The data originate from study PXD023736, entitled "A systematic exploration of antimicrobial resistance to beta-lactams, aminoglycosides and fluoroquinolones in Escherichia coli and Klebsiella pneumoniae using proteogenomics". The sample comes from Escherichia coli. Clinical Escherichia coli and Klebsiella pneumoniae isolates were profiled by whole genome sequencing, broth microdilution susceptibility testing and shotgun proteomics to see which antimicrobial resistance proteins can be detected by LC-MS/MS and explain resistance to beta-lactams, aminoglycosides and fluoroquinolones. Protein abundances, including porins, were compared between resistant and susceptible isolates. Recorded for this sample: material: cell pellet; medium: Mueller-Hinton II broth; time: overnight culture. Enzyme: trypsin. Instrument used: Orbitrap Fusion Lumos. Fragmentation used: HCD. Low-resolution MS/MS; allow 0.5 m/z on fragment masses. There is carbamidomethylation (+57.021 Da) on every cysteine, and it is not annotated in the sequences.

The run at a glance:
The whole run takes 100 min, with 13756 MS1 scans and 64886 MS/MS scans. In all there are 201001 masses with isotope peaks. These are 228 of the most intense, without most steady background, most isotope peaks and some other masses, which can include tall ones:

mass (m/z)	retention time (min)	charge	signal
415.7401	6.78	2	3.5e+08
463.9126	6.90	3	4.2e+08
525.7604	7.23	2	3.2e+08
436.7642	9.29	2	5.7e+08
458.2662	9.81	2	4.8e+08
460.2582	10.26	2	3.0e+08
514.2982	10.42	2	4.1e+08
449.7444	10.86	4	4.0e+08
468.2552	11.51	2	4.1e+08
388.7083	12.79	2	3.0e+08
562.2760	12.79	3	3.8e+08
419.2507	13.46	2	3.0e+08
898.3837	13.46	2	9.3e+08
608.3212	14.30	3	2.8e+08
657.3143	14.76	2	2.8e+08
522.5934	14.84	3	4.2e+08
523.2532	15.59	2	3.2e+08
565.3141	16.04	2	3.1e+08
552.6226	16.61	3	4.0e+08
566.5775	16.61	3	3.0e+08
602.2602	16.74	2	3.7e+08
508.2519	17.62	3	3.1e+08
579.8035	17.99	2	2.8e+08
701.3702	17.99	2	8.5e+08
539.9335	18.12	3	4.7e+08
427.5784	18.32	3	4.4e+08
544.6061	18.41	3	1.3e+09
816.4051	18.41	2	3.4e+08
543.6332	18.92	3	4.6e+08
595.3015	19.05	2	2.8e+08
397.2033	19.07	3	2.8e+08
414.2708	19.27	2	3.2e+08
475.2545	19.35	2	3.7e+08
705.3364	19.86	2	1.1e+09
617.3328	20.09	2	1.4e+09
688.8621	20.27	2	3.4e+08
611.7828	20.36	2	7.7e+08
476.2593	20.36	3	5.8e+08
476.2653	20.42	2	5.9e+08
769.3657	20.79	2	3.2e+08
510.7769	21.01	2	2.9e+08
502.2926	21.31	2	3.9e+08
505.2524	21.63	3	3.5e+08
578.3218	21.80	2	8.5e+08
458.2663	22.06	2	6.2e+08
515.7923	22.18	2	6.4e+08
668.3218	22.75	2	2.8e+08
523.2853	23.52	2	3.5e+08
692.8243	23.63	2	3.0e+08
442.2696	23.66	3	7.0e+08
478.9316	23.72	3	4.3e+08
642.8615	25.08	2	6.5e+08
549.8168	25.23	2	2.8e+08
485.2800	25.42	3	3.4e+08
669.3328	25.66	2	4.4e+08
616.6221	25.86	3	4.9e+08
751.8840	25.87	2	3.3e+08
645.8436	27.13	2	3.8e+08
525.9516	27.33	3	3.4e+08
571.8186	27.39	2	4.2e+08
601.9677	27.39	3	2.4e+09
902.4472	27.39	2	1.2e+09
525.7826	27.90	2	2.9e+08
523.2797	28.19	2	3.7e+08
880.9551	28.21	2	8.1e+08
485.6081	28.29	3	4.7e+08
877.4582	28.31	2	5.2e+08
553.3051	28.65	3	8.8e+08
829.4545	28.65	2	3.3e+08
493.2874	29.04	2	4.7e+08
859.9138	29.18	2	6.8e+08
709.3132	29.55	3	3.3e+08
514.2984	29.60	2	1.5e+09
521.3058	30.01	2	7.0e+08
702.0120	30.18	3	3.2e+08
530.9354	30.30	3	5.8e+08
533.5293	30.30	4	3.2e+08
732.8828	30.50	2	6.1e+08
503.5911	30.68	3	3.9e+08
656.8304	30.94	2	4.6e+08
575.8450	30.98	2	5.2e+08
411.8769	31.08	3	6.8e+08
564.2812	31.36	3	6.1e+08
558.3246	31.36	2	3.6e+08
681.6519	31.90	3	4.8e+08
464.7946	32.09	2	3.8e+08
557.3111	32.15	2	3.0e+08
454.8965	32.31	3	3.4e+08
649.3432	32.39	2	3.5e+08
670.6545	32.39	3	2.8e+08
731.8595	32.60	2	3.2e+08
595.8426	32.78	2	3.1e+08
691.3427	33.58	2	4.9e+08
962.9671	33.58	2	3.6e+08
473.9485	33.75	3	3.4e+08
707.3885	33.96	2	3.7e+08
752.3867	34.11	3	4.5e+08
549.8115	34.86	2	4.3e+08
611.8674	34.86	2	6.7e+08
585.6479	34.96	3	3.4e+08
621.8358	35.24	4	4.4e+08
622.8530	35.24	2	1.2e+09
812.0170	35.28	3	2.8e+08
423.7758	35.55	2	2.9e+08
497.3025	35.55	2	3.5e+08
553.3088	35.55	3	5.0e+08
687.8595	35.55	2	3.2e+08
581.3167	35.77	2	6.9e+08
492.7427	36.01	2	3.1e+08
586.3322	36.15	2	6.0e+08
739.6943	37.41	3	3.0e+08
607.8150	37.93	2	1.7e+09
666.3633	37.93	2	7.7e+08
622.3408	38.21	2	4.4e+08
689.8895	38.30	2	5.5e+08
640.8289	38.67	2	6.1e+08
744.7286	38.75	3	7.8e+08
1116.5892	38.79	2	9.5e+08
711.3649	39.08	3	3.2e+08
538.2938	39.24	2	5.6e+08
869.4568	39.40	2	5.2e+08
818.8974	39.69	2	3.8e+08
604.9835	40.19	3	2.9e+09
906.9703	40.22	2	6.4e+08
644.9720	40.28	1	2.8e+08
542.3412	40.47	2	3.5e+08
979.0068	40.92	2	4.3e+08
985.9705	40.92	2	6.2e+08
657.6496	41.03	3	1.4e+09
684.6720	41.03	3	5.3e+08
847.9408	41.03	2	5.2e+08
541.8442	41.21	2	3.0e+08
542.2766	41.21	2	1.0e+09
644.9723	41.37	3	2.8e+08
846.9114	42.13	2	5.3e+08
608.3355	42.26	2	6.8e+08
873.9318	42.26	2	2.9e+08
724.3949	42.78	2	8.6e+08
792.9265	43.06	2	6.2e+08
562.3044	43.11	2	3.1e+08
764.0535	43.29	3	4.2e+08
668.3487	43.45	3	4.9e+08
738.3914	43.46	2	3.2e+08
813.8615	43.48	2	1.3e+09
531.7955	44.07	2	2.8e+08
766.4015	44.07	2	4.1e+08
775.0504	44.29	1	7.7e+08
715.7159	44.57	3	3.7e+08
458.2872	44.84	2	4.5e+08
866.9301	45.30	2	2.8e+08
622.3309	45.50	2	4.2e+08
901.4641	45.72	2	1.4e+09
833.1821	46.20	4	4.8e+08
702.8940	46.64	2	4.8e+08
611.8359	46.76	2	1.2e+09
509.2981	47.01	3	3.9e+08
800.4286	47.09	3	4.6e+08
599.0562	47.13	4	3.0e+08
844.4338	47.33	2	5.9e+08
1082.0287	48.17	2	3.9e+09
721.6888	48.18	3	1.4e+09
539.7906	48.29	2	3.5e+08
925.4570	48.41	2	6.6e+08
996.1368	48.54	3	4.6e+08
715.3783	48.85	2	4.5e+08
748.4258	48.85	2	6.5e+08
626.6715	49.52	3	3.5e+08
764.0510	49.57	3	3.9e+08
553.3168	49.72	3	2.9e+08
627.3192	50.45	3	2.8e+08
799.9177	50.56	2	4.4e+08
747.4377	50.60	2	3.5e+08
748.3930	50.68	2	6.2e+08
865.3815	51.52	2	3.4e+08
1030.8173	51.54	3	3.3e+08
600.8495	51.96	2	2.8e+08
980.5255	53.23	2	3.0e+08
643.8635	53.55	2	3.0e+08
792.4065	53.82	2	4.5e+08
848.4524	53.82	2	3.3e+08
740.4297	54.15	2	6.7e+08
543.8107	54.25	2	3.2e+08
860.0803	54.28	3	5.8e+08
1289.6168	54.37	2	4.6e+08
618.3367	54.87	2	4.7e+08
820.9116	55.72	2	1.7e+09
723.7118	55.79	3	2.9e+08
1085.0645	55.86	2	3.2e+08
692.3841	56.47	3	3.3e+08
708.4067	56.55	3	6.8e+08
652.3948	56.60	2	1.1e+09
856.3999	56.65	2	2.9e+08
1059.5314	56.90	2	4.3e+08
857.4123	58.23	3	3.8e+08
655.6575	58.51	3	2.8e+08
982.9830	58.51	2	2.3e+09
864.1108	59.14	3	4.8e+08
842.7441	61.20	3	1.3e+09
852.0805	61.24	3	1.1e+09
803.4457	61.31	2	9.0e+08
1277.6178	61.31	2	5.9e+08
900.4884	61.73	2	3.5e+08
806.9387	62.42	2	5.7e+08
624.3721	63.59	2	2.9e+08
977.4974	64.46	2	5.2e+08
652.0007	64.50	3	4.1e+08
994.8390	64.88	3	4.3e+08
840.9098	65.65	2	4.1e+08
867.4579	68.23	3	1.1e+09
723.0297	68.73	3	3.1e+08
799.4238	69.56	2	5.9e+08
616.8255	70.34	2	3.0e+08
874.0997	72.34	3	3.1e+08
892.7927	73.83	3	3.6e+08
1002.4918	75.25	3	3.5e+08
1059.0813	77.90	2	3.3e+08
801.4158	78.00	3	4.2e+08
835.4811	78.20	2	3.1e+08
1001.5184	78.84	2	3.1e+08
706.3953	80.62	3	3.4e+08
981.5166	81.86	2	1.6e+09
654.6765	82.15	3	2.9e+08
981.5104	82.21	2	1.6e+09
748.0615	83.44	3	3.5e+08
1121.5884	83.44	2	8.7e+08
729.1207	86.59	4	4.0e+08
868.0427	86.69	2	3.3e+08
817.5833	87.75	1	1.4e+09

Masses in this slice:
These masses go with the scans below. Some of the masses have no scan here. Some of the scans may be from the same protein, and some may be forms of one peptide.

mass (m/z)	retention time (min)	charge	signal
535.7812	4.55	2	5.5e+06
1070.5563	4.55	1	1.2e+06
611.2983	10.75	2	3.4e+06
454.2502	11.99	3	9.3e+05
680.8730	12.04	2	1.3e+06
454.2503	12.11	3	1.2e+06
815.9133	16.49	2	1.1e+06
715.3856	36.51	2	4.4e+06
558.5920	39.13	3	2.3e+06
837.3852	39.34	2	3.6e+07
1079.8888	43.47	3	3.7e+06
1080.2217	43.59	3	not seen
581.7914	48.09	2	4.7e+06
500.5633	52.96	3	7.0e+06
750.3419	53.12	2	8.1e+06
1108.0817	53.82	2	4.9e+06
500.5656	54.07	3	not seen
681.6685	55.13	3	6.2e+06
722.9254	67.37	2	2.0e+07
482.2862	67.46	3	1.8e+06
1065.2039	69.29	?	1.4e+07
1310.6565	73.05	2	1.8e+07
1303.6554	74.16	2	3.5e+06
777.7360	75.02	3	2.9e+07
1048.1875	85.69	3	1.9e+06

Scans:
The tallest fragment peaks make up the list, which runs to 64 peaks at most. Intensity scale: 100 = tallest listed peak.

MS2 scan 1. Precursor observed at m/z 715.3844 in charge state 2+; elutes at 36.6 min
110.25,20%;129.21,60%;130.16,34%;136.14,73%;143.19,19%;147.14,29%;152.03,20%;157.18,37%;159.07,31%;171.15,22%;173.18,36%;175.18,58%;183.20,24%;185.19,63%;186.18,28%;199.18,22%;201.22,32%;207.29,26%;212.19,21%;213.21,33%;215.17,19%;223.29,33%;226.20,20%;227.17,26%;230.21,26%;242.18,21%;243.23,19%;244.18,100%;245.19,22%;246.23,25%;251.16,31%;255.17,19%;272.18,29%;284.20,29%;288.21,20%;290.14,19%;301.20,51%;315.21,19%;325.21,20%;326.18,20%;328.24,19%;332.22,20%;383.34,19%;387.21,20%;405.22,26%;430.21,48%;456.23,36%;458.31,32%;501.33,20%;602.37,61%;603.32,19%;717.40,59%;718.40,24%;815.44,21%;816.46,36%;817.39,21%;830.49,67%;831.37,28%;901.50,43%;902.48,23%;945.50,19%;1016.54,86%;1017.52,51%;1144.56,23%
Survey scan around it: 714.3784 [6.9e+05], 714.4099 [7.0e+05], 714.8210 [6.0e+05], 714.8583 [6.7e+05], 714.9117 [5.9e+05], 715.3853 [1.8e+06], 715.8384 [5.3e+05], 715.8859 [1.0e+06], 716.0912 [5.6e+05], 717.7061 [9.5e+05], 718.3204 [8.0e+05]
Interpreted peaks: 175.18 is y1, 288.21 is y2, 430.21 is y4, 501.33 is y5, 602.37 is y6, 717.40 is y7, 830.49 is y8, 901.50 is y9, 1016.54 is y10, 1144.56 is y12, 185.19 is b2, 325.21 is b4-H2O, 157.18 is a2, 315.21 is a4, 603.32 is y6 13C, 718.40 is y7 13C, 831.37 is y8 13C, 902.48 is y9 13C, 1017.52 is y10 13C
Peptide call: LATGAN[Deamidated]ALDTAAAIR - 0.98
From: Multidrug efflux pump subunit AcrB (acrB, P31224)

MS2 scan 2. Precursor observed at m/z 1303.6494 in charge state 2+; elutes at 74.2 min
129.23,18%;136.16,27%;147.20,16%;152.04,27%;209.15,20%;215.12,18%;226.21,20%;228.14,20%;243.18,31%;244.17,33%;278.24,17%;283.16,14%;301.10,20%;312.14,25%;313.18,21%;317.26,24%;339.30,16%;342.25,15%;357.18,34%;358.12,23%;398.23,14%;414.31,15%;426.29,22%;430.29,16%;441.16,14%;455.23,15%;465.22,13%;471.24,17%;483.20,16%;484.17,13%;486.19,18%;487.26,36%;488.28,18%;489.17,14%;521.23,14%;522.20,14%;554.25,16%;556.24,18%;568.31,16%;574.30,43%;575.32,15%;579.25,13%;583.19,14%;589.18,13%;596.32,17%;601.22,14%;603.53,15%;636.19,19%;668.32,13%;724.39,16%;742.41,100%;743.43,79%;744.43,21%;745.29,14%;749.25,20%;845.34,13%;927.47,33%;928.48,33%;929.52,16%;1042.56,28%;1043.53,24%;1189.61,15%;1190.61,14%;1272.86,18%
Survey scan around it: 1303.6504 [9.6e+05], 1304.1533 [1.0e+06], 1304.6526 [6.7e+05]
Interpreted peaks: 147.20 is y1, 317.26 is y3, 430.29 is y4, 487.26 is y5, 574.30 is y6, 742.41 is y8, 927.47 is y10, 1042.56 is y11, 1189.61 is y12, 243.18 is b2, 724.39 is y8-H2O, 215.12 is a2, 136.16 is imm Y, 575.32 is y6 13C, 1190.61 is y12 13C
Peptide call: IELGGENYDIIAEFN[Deamidated]GQPASGLGIK - 0.80; else IELGGENYDIIAEFNGQ[Deamidated]PASGLGIK - 0.10
Positional isomers that this scan does not fully resolve.
From: Multidrug efflux pump subunit AcrB (acrB, P31224)

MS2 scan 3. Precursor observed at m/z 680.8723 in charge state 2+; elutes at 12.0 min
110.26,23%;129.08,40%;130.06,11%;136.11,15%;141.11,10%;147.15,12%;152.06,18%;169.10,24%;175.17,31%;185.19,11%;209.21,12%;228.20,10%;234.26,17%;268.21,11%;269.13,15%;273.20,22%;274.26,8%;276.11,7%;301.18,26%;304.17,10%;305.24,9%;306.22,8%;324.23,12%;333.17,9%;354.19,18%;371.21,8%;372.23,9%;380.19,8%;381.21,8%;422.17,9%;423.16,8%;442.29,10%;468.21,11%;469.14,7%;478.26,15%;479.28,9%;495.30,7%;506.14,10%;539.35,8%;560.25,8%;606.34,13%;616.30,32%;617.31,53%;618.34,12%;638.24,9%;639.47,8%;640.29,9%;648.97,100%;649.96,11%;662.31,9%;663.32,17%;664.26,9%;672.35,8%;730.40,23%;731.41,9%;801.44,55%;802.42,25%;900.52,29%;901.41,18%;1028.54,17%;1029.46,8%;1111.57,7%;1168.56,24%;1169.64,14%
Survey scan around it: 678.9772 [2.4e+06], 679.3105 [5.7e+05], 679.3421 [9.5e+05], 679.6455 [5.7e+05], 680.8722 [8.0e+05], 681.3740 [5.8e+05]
Interpreted peaks: 175.17 is y1, 617.31 is y6, 730.40 is y7, 801.44 is y8, 900.52 is y9, 1028.54 is y10, 333.17 is b3, 169.10 is b2-NH3, 1168.56 is b12-H2O, 560.25 is y5 or b5, 618.34 is y6 13C, 731.41 is y7 13C, 802.42 is y8 13C, 901.41 is y9 13C, 1029.46 is y10 13C, 1169.64 is b12-H2O 13C
Peptide call: KGM[Oxidation]QVALGTNAVR - 0.99
From: Metalloprotease LoiP (loiP, P25894)

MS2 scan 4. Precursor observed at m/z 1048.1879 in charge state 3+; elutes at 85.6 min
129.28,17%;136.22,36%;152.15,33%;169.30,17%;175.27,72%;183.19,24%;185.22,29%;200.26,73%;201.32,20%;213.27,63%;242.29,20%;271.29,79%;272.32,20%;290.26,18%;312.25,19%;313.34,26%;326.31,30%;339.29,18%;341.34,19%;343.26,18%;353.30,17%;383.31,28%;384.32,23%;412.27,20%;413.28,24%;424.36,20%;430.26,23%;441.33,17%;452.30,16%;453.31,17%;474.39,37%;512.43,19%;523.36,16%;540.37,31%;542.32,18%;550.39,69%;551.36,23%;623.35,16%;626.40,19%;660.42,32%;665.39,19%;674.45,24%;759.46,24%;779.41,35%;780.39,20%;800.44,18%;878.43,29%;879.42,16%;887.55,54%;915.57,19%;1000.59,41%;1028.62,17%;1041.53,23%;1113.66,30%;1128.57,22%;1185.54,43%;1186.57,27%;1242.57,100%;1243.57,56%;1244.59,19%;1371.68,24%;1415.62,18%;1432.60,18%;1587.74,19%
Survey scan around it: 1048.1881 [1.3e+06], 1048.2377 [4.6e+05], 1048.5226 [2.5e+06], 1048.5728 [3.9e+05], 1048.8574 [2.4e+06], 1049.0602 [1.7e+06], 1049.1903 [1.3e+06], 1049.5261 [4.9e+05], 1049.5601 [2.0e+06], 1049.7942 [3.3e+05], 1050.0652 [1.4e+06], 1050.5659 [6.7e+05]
Interpreted peaks: 175.27 is y1, 290.26 is y2, 550.39 is y4, 665.39 is y5, 779.41 is y6, 878.43 is y7, 1041.53 is y8, 1128.57 is y9, 1185.54 is y10, 1242.57 is y11, 1432.60 is y12, 200.26 is b2, 271.29 is b3, 441.33 is b5, 540.37 is b6, 1415.62 is y12-NH3, 183.19 is b2-NH3, 424.36 is b5-NH3, 523.36 is b6-NH3, 413.28 is a5, 512.43 is a6 or y8-H2O++, 136.22 is imm Y, 551.36 is y4 13C, 780.39 is y6 13C, 879.42 is y7 13C, 1186.57 is y10 13C, 1243.57 is y11 13C
Peptide call: AQALGVSINDINTTLGAAW[Trp->Kynurenin]GGSYVNDFIDR - 0.90
From: Multidrug efflux pump subunit AcrB (acrB, P31224)

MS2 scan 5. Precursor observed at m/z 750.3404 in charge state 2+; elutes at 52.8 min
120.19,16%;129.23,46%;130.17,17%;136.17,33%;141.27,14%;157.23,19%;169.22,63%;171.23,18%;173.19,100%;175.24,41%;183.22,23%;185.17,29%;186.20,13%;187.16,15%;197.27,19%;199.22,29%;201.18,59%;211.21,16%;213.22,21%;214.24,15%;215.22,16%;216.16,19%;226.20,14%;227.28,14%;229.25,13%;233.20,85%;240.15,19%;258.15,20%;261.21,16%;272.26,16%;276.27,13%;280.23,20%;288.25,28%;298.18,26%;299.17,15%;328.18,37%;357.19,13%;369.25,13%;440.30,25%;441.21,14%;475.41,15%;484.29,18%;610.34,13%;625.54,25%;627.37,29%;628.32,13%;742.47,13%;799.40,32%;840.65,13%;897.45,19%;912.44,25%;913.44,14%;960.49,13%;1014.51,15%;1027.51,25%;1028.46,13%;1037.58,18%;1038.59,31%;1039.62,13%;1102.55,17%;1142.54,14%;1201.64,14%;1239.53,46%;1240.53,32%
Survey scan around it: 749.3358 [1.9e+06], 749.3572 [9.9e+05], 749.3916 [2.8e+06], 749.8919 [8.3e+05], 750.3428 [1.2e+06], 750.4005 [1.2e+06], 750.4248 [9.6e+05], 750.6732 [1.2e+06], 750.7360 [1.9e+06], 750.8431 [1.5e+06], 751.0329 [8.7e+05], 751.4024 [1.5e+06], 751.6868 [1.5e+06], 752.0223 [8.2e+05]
Interpreted peaks: 175.24 is y1, 627.37 is y4, 742.47 is y5, 799.40 is y6, 912.44 is y7, 1027.51 is y8, 1142.54 is y9, 1239.53 is y10, 261.21 is b2, 157.23 is y1-H2O, 610.34 is y4-NH3, 120.19 is a1, 233.20 is a2, 136.17 is imm Y, 628.32 is y4 13C, 913.44 is y7 13C, 1028.46 is y8 13C, 1240.53 is y10 13C
Peptide call: M[Oxidation]LPDDIGDW[Trp->Kynurenin]YVR - 0.60; else something else - 0.40
From: Multidrug efflux pump subunit AcrB (acrB, P31224), if the peptide is right

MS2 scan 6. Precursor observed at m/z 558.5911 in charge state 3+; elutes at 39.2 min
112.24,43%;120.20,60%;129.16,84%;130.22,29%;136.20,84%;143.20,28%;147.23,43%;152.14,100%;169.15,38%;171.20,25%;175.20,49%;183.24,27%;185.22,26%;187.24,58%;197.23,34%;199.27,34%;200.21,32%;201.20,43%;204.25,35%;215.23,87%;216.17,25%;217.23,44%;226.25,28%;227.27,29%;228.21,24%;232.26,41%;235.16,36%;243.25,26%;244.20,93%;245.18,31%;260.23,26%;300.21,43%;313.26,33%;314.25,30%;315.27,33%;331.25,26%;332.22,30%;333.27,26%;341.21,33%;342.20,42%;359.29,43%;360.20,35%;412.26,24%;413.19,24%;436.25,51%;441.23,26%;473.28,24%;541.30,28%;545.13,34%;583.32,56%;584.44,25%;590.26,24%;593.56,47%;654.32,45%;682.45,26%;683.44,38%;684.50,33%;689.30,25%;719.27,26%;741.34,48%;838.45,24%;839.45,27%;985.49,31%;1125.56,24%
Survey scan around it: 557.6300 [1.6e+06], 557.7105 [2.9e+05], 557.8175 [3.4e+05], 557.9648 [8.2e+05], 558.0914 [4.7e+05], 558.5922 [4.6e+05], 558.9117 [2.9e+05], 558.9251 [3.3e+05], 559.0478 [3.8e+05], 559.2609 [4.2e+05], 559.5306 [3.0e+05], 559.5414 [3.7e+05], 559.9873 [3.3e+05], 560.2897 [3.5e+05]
Interpreted peaks: 175.20 is y1, 436.25 is y4, 583.32 is y5, 654.32 is y6, 741.34 is y7, 985.49 is y9, 143.20 is b2, 315.27 is b4, 590.26 is b6, 689.30 is b7, 331.25 is y3-H2O, 332.22 is y3-NH3, 120.20 is imm F, 584.44 is y5 13C
Peptide call: AADGQM[Oxidation]VPFSAFSSSR - 0.99
From: Multidrug efflux pump subunit AcrB (acrB, P31224)

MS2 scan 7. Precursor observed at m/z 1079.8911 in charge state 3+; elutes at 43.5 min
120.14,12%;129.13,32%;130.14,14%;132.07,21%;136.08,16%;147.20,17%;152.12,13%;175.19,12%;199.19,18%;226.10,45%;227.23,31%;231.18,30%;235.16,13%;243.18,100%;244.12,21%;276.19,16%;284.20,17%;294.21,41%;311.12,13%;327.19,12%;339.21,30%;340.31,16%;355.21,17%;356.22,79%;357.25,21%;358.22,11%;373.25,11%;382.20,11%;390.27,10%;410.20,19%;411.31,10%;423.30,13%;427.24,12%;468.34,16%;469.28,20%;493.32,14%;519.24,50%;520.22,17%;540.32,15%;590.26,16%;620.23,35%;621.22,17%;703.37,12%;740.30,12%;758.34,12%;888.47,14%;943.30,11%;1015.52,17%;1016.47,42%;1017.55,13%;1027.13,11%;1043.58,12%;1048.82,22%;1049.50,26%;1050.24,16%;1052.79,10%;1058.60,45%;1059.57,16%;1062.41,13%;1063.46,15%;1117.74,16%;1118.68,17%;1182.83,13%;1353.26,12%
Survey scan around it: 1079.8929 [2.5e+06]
Interpreted peaks: 147.20 is y1, 294.21 is y2, 519.24 is y4, 620.23 is y5, 243.18 is b2, 356.22 is b3, 469.28 is b4, 540.32 is b5, 740.30 is b7, 129.13 is y1-H2O, 276.19 is y2-H2O, 226.10 is b2-NH3, 339.21 is b3-NH3, 1058.60 is b10-H2O, 120.14 is imm F, 357.25 is b3 13C, 520.22 is y4 13C, 621.22 is y5 13C, 1059.57 is b10-H2O 13C
Peptide call: NQLLAEAAKHPDM[Oxidation]LTSVRPNGLEDTPQFK via the M+1 peak - 0.75; else NQLLAEAAKHPDM[Oxidation]LTSVRPN[Deamidated]GLEDTPQFK - 0.15; else something else - 0.10
Deamidation and a 13C precursor both add about 1 Da.
From: Multidrug efflux pump subunit AcrB (acrB, P31224)

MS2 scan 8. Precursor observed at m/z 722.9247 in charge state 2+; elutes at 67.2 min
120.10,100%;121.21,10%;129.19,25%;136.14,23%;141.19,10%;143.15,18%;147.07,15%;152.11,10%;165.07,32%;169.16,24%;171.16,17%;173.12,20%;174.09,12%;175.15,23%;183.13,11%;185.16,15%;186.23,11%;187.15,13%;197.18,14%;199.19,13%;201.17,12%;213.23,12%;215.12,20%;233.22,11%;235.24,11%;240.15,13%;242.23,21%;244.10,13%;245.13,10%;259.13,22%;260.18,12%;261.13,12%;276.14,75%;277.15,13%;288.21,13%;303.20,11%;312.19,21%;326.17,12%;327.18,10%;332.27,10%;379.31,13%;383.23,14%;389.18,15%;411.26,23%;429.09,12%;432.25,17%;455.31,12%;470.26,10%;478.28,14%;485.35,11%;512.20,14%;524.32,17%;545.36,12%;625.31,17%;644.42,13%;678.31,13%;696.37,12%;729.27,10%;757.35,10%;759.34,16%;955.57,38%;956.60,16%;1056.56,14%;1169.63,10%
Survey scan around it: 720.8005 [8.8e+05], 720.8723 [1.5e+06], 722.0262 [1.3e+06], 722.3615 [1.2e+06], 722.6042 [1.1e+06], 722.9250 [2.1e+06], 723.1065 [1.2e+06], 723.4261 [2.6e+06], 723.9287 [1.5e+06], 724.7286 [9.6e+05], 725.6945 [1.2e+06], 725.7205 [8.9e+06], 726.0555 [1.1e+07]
Interpreted peaks: 147.07 is y1, 260.18 is y2, 432.25 is y4, 545.36 is y5, 644.42 is y6, 759.34 is y7, 955.57 is y9, 478.28 is y9++, 1056.56 is y10, 1169.63 is y11, 276.14 is b2, 389.18 is b3, 242.23 is y2-H2O, 259.13 is b2-NH3, 956.60 is y9 13C
Peptide call: FQLTPVDVITAIK - 0.99
From: Multidrug efflux pump subunit AcrB (acrB, P31224)

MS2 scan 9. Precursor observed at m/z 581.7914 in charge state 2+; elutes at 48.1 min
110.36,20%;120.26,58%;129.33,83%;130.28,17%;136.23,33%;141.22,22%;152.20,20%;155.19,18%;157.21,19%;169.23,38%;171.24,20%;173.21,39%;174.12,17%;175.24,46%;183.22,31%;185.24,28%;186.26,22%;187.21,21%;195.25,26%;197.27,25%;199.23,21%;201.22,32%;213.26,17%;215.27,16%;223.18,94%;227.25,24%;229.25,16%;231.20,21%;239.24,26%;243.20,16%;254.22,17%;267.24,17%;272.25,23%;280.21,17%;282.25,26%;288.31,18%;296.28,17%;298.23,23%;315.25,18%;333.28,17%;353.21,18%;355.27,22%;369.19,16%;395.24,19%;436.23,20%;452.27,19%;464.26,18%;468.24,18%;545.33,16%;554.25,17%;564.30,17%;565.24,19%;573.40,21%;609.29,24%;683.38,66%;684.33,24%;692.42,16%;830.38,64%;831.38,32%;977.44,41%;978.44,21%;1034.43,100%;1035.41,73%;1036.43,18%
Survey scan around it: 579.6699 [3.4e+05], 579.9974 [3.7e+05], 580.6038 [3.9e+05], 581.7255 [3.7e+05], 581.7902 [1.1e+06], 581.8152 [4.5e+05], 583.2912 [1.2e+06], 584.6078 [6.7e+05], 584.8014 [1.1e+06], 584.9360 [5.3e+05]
Interpreted peaks: 175.24 is y1, 436.23 is y3, 683.38 is y5, 830.38 is y6, 977.44 is y7, 1034.43 is y8, 333.28 is b3, 609.29 is y4-NH3, 315.25 is b3-H2O, 452.27 is a4, 120.26 is imm F, 684.33 is y5 13C, 831.38 is y6 13C, 978.44 is y7 13C, 1035.41 is y8 13C
Peptide call: KGFFGW[Trp->Kynurenin]FNR - 0.90
From: Multidrug efflux pump subunit AcrB (acrB, P31224)

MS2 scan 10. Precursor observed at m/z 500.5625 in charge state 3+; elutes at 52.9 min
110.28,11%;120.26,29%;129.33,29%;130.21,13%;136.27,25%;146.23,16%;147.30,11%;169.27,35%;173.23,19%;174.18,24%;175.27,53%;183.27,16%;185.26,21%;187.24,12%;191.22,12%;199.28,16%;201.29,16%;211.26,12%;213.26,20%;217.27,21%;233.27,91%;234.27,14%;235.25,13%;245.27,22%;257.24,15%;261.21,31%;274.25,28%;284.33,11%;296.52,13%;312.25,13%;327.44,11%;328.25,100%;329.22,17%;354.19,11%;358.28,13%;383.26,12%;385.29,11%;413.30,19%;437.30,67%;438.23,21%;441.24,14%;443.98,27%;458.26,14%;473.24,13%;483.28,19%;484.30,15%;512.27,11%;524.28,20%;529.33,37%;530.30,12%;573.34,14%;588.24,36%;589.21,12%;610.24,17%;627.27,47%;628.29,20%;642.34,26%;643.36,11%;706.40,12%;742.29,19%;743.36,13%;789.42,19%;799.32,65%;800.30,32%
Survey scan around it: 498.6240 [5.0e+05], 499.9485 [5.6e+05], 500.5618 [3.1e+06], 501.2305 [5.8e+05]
Interpreted peaks: 175.27 is y1, 274.25 is y2, 437.30 is y3, 627.27 is y4, 742.29 is y5, 799.32 is y6, 261.21 is b2, 358.28 is b3, 473.24 is b4, 588.24 is b5, 257.24 is y2-NH3, 233.27 is a2, 136.27 is imm Y, 438.23 is y3 13C, 589.21 is b5 13C, 628.29 is y4 13C, 800.30 is y6 13C
Peptide call: M[Oxidation]LPDDIGDW[Trp->Kynurenin]YVR - 0.90
From: Multidrug efflux pump subunit AcrB (acrB, P31224)

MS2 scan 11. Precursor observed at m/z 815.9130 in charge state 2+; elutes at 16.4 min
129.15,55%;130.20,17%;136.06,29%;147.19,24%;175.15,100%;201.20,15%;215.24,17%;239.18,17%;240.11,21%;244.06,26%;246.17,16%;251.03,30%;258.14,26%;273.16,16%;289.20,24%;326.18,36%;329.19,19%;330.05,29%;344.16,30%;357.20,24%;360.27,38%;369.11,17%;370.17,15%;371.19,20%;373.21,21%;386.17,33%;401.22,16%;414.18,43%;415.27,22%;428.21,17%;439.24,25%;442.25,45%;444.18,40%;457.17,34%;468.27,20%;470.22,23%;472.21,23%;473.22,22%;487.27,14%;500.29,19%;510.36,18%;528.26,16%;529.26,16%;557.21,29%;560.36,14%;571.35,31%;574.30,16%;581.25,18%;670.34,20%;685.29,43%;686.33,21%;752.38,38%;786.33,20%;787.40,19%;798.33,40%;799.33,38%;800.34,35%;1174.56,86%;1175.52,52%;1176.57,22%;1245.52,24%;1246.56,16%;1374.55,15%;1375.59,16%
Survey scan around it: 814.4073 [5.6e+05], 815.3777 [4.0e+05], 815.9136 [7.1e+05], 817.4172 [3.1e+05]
Interpreted peaks: 175.15 is y1, 487.27 is y4, 685.29 is y6, 786.33 is y7, 1174.56 is y10, 1245.52 is y11, 1374.55 is y12, 386.17 is b3, 457.17 is b4, 258.14 is y2-H2O, 373.21 is y3-NH3, 470.22 is y4-NH3, 239.18 is b2-H2O, 240.11 is b2-NH3, 369.11 is b3-NH3, 439.24 is b4-H2O, 686.33 is y6 13C, 1175.52 is y10 13C, 1246.56 is y11 13C
Peptide call: KQEAPTW[Trp->Kynurenin]TPTPNTR - 0.85; else something else - 0.15
From: Probable L,D-transpeptidase ErfK/SrfK (erfK, P39176)

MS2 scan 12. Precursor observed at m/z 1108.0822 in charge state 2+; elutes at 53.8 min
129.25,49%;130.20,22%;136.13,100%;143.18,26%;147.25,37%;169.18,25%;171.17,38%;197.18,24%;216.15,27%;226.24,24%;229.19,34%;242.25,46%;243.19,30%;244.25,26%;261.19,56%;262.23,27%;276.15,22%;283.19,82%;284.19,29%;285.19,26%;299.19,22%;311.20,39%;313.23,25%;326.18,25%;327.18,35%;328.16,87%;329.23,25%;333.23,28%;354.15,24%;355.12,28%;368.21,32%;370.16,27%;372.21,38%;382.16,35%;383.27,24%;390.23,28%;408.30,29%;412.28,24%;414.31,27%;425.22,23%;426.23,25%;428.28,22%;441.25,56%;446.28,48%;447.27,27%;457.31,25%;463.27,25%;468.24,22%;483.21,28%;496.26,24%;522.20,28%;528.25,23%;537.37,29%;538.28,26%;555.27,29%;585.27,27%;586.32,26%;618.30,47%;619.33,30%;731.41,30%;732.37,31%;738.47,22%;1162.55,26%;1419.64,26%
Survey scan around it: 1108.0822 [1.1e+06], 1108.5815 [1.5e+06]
Interpreted peaks: 147.25 is y1, 276.15 is y2, 333.23 is y3, 446.28 is y4, 618.30 is y6, 731.41 is y7, 171.17 is b2, 242.25 is b3, 313.23 is b4, 528.25 is b7, 585.27 is b8, 428.28 is y4-H2O, 382.16 is b5-H2O, 143.18 is a2, 372.21 is a5
Peptide call: VAAASAGGIVGSLSQSQLGDLGEK - 0.90
From: Metalloprotease LoiP (loiP, P25894) (or a close relative)

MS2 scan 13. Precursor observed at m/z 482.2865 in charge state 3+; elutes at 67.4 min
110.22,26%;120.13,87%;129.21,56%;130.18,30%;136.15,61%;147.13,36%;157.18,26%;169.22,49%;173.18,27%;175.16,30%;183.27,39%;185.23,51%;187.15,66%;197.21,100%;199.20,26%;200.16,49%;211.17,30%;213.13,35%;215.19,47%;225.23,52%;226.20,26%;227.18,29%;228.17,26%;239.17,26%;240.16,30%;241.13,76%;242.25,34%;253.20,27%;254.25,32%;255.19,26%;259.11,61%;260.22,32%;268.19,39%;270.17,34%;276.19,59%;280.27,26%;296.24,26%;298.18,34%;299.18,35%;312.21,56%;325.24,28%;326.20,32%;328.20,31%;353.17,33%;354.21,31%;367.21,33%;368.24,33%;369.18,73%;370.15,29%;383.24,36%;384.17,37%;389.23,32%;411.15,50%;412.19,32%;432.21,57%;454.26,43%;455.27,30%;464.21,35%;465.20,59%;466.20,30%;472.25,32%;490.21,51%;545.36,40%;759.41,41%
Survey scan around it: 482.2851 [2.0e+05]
The same neutral mass as scan 8, at another charge and at about the same time. The peaks in common include scan 8's b2, b3, y1, y4, y5 and y7.
Interpreted peaks: 147.13 is y1, 432.21 is y4, 545.36 is y5, 759.41 is y7, 276.19 is b2, 389.23 is b3, 490.21 is b4, 120.13 is imm F
Peptide call: FQLTPVDVITAIK - 0.99
From: Multidrug efflux pump subunit AcrB (acrB, P31224)

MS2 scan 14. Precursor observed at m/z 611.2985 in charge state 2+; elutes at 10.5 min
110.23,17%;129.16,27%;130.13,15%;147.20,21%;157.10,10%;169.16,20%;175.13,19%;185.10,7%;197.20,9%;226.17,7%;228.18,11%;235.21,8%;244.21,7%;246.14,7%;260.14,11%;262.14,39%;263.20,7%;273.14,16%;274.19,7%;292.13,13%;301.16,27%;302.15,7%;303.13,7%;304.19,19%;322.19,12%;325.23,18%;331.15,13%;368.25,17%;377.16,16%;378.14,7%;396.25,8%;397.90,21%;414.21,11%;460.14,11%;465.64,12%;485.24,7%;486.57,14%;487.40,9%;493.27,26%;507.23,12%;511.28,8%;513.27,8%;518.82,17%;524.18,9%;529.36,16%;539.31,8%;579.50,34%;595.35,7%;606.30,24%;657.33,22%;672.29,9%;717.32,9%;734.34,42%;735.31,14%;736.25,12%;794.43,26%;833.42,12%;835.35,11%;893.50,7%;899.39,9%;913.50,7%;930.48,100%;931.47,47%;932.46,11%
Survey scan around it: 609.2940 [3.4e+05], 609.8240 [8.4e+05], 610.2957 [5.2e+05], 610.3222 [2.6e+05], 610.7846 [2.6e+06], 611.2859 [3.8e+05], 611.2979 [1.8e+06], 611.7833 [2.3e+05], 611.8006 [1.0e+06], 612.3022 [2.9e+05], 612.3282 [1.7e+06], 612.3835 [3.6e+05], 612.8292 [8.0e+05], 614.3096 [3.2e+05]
Interpreted peaks: 175.13 is y1, 262.14 is y2, 493.27 is y5, 606.30 is y6, 734.34 is y7, 833.42 is y8, 930.48 is y9, 539.31 is y10++, 292.13 is b3, 157.10 is y1-H2O, 244.21 is y2-H2O, 301.16 is y3-H2O, 717.32 is y7-NH3, 913.50 is y9-NH3, 460.14 is a5, 735.31 is y7 13C, 931.47 is y9 13C
Peptide call: SGM[Oxidation]PVQISSGSR - 0.99
From: Probable L,D-transpeptidase ErfK/SrfK (erfK, P39176)

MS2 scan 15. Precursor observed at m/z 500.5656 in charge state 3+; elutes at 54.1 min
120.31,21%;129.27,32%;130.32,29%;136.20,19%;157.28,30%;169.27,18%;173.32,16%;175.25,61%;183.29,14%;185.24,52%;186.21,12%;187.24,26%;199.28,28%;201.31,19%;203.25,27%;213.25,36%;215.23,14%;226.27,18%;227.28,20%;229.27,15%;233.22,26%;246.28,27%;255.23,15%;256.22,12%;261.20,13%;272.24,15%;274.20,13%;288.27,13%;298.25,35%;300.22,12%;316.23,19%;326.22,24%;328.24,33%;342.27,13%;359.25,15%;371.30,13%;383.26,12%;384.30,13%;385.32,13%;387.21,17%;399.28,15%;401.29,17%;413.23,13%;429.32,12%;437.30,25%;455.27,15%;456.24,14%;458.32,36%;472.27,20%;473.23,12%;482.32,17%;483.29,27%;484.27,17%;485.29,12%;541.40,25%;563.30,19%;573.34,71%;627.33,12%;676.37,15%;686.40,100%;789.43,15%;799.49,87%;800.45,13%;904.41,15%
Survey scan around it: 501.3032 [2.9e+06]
The same precursor as scan 10. Recurring here: that scan's b2, y1, y2, y3, y4 and y6.
Interpreted peaks: 175.25 is y1, 274.20 is y2, 437.30 is y3, 627.33 is y4, 799.49 is y6, 261.20 is b2, 455.27 is b4-H2O, 233.22 is a2, 136.20 is imm Y, 800.45 is y6 13C
Peptide call: M[Oxidation]LPDDIGDW[Trp->Kynurenin]YVR - 0.90
From: Multidrug efflux pump subunit AcrB (acrB, P31224)

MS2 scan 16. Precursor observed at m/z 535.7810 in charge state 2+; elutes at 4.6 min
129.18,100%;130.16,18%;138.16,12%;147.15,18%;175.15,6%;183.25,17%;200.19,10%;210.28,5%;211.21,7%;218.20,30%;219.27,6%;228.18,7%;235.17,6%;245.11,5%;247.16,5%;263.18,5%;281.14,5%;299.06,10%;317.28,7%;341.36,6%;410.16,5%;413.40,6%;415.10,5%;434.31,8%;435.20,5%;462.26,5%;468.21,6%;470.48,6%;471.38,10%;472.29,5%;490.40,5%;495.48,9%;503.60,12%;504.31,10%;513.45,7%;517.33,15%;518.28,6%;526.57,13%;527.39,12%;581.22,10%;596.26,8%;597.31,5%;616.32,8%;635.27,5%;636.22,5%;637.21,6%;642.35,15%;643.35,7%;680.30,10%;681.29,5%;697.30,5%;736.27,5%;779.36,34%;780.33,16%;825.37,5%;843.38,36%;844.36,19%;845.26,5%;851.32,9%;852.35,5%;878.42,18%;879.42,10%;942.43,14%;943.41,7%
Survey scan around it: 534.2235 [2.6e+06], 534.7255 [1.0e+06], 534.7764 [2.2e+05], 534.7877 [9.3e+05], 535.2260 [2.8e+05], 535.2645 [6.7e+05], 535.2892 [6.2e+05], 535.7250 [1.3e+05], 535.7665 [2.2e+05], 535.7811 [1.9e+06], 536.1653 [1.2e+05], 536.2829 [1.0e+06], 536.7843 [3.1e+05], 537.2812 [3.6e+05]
Interpreted peaks: 147.15 is y1, 218.20 is y2, 434.31 is y4, 581.22 is y5, 680.30 is y6, 843.38 is y7, 942.43 is y8, 228.18 is b2, 490.40 is b4, 637.21 is b5, 129.18 is y1-H2O, 210.28 is b2-H2O, 211.21 is b2-NH3, 200.19 is a2, 462.26 is a4, 526.57 is p-H2O++, 681.29 is y6 13C, 844.36 is y7 13C, 943.41 is y8 13C
Peptide call: KVYVM[Oxidation]SEAK - 0.99
From: Multidrug efflux pump subunit AcrB (acrB, P31224)

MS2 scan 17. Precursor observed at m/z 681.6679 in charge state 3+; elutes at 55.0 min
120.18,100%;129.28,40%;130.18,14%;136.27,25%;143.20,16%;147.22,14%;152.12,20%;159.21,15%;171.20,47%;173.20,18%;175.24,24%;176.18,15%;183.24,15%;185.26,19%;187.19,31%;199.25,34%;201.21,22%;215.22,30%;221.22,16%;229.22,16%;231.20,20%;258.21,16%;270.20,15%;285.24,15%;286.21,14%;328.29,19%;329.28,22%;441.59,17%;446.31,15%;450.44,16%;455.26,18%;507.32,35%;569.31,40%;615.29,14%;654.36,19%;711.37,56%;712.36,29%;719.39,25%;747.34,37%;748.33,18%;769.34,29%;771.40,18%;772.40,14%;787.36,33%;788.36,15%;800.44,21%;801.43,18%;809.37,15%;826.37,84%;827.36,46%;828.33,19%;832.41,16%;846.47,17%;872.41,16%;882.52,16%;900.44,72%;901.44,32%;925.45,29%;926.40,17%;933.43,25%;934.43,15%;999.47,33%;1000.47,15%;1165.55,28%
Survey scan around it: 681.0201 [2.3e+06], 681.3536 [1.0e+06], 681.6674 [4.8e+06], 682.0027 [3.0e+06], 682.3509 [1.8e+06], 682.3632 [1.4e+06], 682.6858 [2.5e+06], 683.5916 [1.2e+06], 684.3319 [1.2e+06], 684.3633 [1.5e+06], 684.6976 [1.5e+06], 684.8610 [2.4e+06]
Interpreted peaks: 175.24 is y1, 152.12 is y3++, 507.32 is y5, 654.36 is y6, 711.37 is y7, 826.37 is y8, 925.45 is y9, 258.21 is b2, 900.44 is b8, 769.34 is b14++, 809.37 is y8-NH3, 882.52 is b8-H2O, 872.41 is a8, 120.18 is imm F, 712.36 is y7 13C, 827.36 is y8 13C, 901.44 is b8 13C, 926.40 is y9 13C
Peptide call: EKNNVESVFAVN[Deamidated]GFGFAGR - 0.98
From: Multidrug efflux pump subunit AcrB (acrB, P31224)

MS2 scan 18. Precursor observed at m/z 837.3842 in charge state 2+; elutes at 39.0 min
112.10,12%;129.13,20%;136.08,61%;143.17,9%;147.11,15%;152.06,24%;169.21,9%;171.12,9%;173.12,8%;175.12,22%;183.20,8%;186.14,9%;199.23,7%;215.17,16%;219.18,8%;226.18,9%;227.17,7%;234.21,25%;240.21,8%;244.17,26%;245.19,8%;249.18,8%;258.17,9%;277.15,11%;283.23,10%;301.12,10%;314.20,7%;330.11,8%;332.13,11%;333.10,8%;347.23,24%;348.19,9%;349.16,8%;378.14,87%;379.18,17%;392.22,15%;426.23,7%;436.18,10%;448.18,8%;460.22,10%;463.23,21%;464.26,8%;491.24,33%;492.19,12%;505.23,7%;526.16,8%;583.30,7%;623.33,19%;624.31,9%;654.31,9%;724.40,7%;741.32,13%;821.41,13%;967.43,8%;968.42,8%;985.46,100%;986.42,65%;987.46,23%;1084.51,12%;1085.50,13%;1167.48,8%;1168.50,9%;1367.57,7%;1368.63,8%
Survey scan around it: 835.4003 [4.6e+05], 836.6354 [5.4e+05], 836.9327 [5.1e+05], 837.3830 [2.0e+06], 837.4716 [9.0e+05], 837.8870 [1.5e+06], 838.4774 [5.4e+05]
Same neutral mass as scan 6, at another charge and at about the same time. Shared peaks include scan 6's b2, y1, y4, y5, y6, y7 and y9.
Interpreted peaks: 175.12 is y1, 436.18 is y4, 583.30 is y5, 654.31 is y6, 741.32 is y7, 985.46 is y9, 1084.51 is y10, 143.17 is b2, 258.17 is b3, 244.17 is y2-H2O, 332.13 is y3-NH3, 724.40 is y7-NH3, 967.43 is y9-H2O, 240.21 is b3-H2O, 426.23 is b5-NH3, 986.42 is y9 13C
Peptide call: AADGQM[Oxidation]VPFSAFSSSR - 0.99
From: Multidrug efflux pump subunit AcrB (acrB, P31224)

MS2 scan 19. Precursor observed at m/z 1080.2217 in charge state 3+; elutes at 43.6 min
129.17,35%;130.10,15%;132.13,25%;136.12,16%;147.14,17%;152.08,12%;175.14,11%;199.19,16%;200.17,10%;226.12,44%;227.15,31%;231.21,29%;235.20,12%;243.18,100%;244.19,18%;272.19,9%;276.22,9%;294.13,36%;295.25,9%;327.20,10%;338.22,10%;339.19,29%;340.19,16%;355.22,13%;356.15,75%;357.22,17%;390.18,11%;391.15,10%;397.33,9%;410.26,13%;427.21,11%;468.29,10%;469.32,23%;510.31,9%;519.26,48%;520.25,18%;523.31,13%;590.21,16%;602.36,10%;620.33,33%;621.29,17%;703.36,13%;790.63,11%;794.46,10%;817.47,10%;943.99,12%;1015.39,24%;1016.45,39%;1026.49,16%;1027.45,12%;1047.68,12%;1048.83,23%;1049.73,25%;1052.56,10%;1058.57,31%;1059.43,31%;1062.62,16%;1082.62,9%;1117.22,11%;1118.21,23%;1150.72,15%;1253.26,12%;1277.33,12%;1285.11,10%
Interpreted peaks: 147.14 is y1, 294.13 is y2, 519.26 is y4, 620.33 is y5, 1285.11 is y23++, 243.18 is b2, 356.15 is b3, 469.32 is b4, 129.17 is y1-H2O, 602.36 is y5-H2O, 1016.45 is y9-H2O, 226.12 is b2-NH3, 338.22 is b3-H2O, 339.19 is b3-NH3, 523.31 is b5-NH3, 1058.57 is b10-H2O, 794.46 is y14++ or b8-NH3, 357.22 is b3 13C, 520.25 is y4 13C, 621.29 is y5 13C
Peptide call: NQLLAEAAKHPDM[Oxidation]LTSVRPNGLEDTPQFK via the M+2 peak - 0.75; else NQLLAEAAKHPDM[Oxidation]LTSVRPN[Deamidated]GLEDTPQFK via the M+1 peak - 0.15
Deamidation and a 13C precursor both add about 1 Da.
From: Multidrug efflux pump subunit AcrB (acrB, P31224)

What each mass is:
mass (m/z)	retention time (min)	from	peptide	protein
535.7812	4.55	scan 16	KVYVM[Oxidation]SEAK	acrB
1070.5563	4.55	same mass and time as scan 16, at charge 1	KVYVM[Oxidation]SEAK	acrB
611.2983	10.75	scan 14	SGM[Oxidation]PVQISSGSR	erfK
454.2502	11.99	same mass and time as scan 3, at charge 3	KGM[Oxidation]QVALGTNAVR	loiP
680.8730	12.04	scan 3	KGM[Oxidation]QVALGTNAVR	loiP
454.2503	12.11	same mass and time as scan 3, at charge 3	KGM[Oxidation]QVALGTNAVR	loiP
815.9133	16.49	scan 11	KQEAPTW[Trp->Kynurenin]TPTPNTR	erfK
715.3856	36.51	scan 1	LATGAN[Deamidated]ALDTAAAIR	acrB
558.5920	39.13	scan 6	AADGQM[Oxidation]VPFSAFSSSR	acrB
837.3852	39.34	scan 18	AADGQM[Oxidation]VPFSAFSSSR	acrB
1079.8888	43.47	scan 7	NQLLAEAAKHPDM[Oxidation]LTSVRPNGLEDTPQFK via the M+1 peak (uncertain)	acrB
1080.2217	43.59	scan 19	NQLLAEAAKHPDM[Oxidation]LTSVRPNGLEDTPQFK via the M+2 peak (uncertain)	acrB
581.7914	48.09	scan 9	KGFFGW[Trp->Kynurenin]FNR	acrB
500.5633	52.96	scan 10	M[Oxidation]LPDDIGDW[Trp->Kynurenin]YVR	acrB
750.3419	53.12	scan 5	M[Oxidation]LPDDIGDW[Trp->Kynurenin]YVR (uncertain)	acrB, if the peptide is right
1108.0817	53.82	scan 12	VAAASAGGIVGSLSQSQLGDLGEK	loiP (or a close relative)
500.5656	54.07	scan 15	M[Oxidation]LPDDIGDW[Trp->Kynurenin]YVR	acrB
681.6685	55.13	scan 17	EKNNVESVFAVN[Deamidated]GFGFAGR	acrB
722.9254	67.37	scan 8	FQLTPVDVITAIK	acrB
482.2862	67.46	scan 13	FQLTPVDVITAIK	acrB
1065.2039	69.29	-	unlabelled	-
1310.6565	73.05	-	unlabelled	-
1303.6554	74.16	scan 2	IELGGENYDIIAEFN[Deamidated]GQPASGLGIK (site uncertain)	acrB
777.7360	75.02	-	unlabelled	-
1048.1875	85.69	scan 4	AQALGVSINDINTTLGAAW[Trp->Kynurenin]GGSYVNDFIDR	acrB

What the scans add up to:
- Scans 1, 2, 4, 6, 7, 8, 9, 10, 13, 15, 16, 17, 18 and 19: 10 peptides of Multidrug efflux pump subunit AcrB (acrB, P31224). These scans cover residues 196-208, 268-307, 510-518, 602-620, 700-728, 736-765, 770-778 and 781-808 of its 1049 residues. Scan 5 may belong here too.
- Scans 3 and 12: 2 peptides of Metalloprotease LoiP (loiP, P25894). These scans cover residues 142-178 of its 252 residues. 1 of the peptides could also come from a close relative.
- Scans 11 and 14: 2 peptides of Probable L,D-transpeptidase ErfK/SrfK (erfK, P39176). These scans cover residues 142-155 and 296-307 of its 310 residues.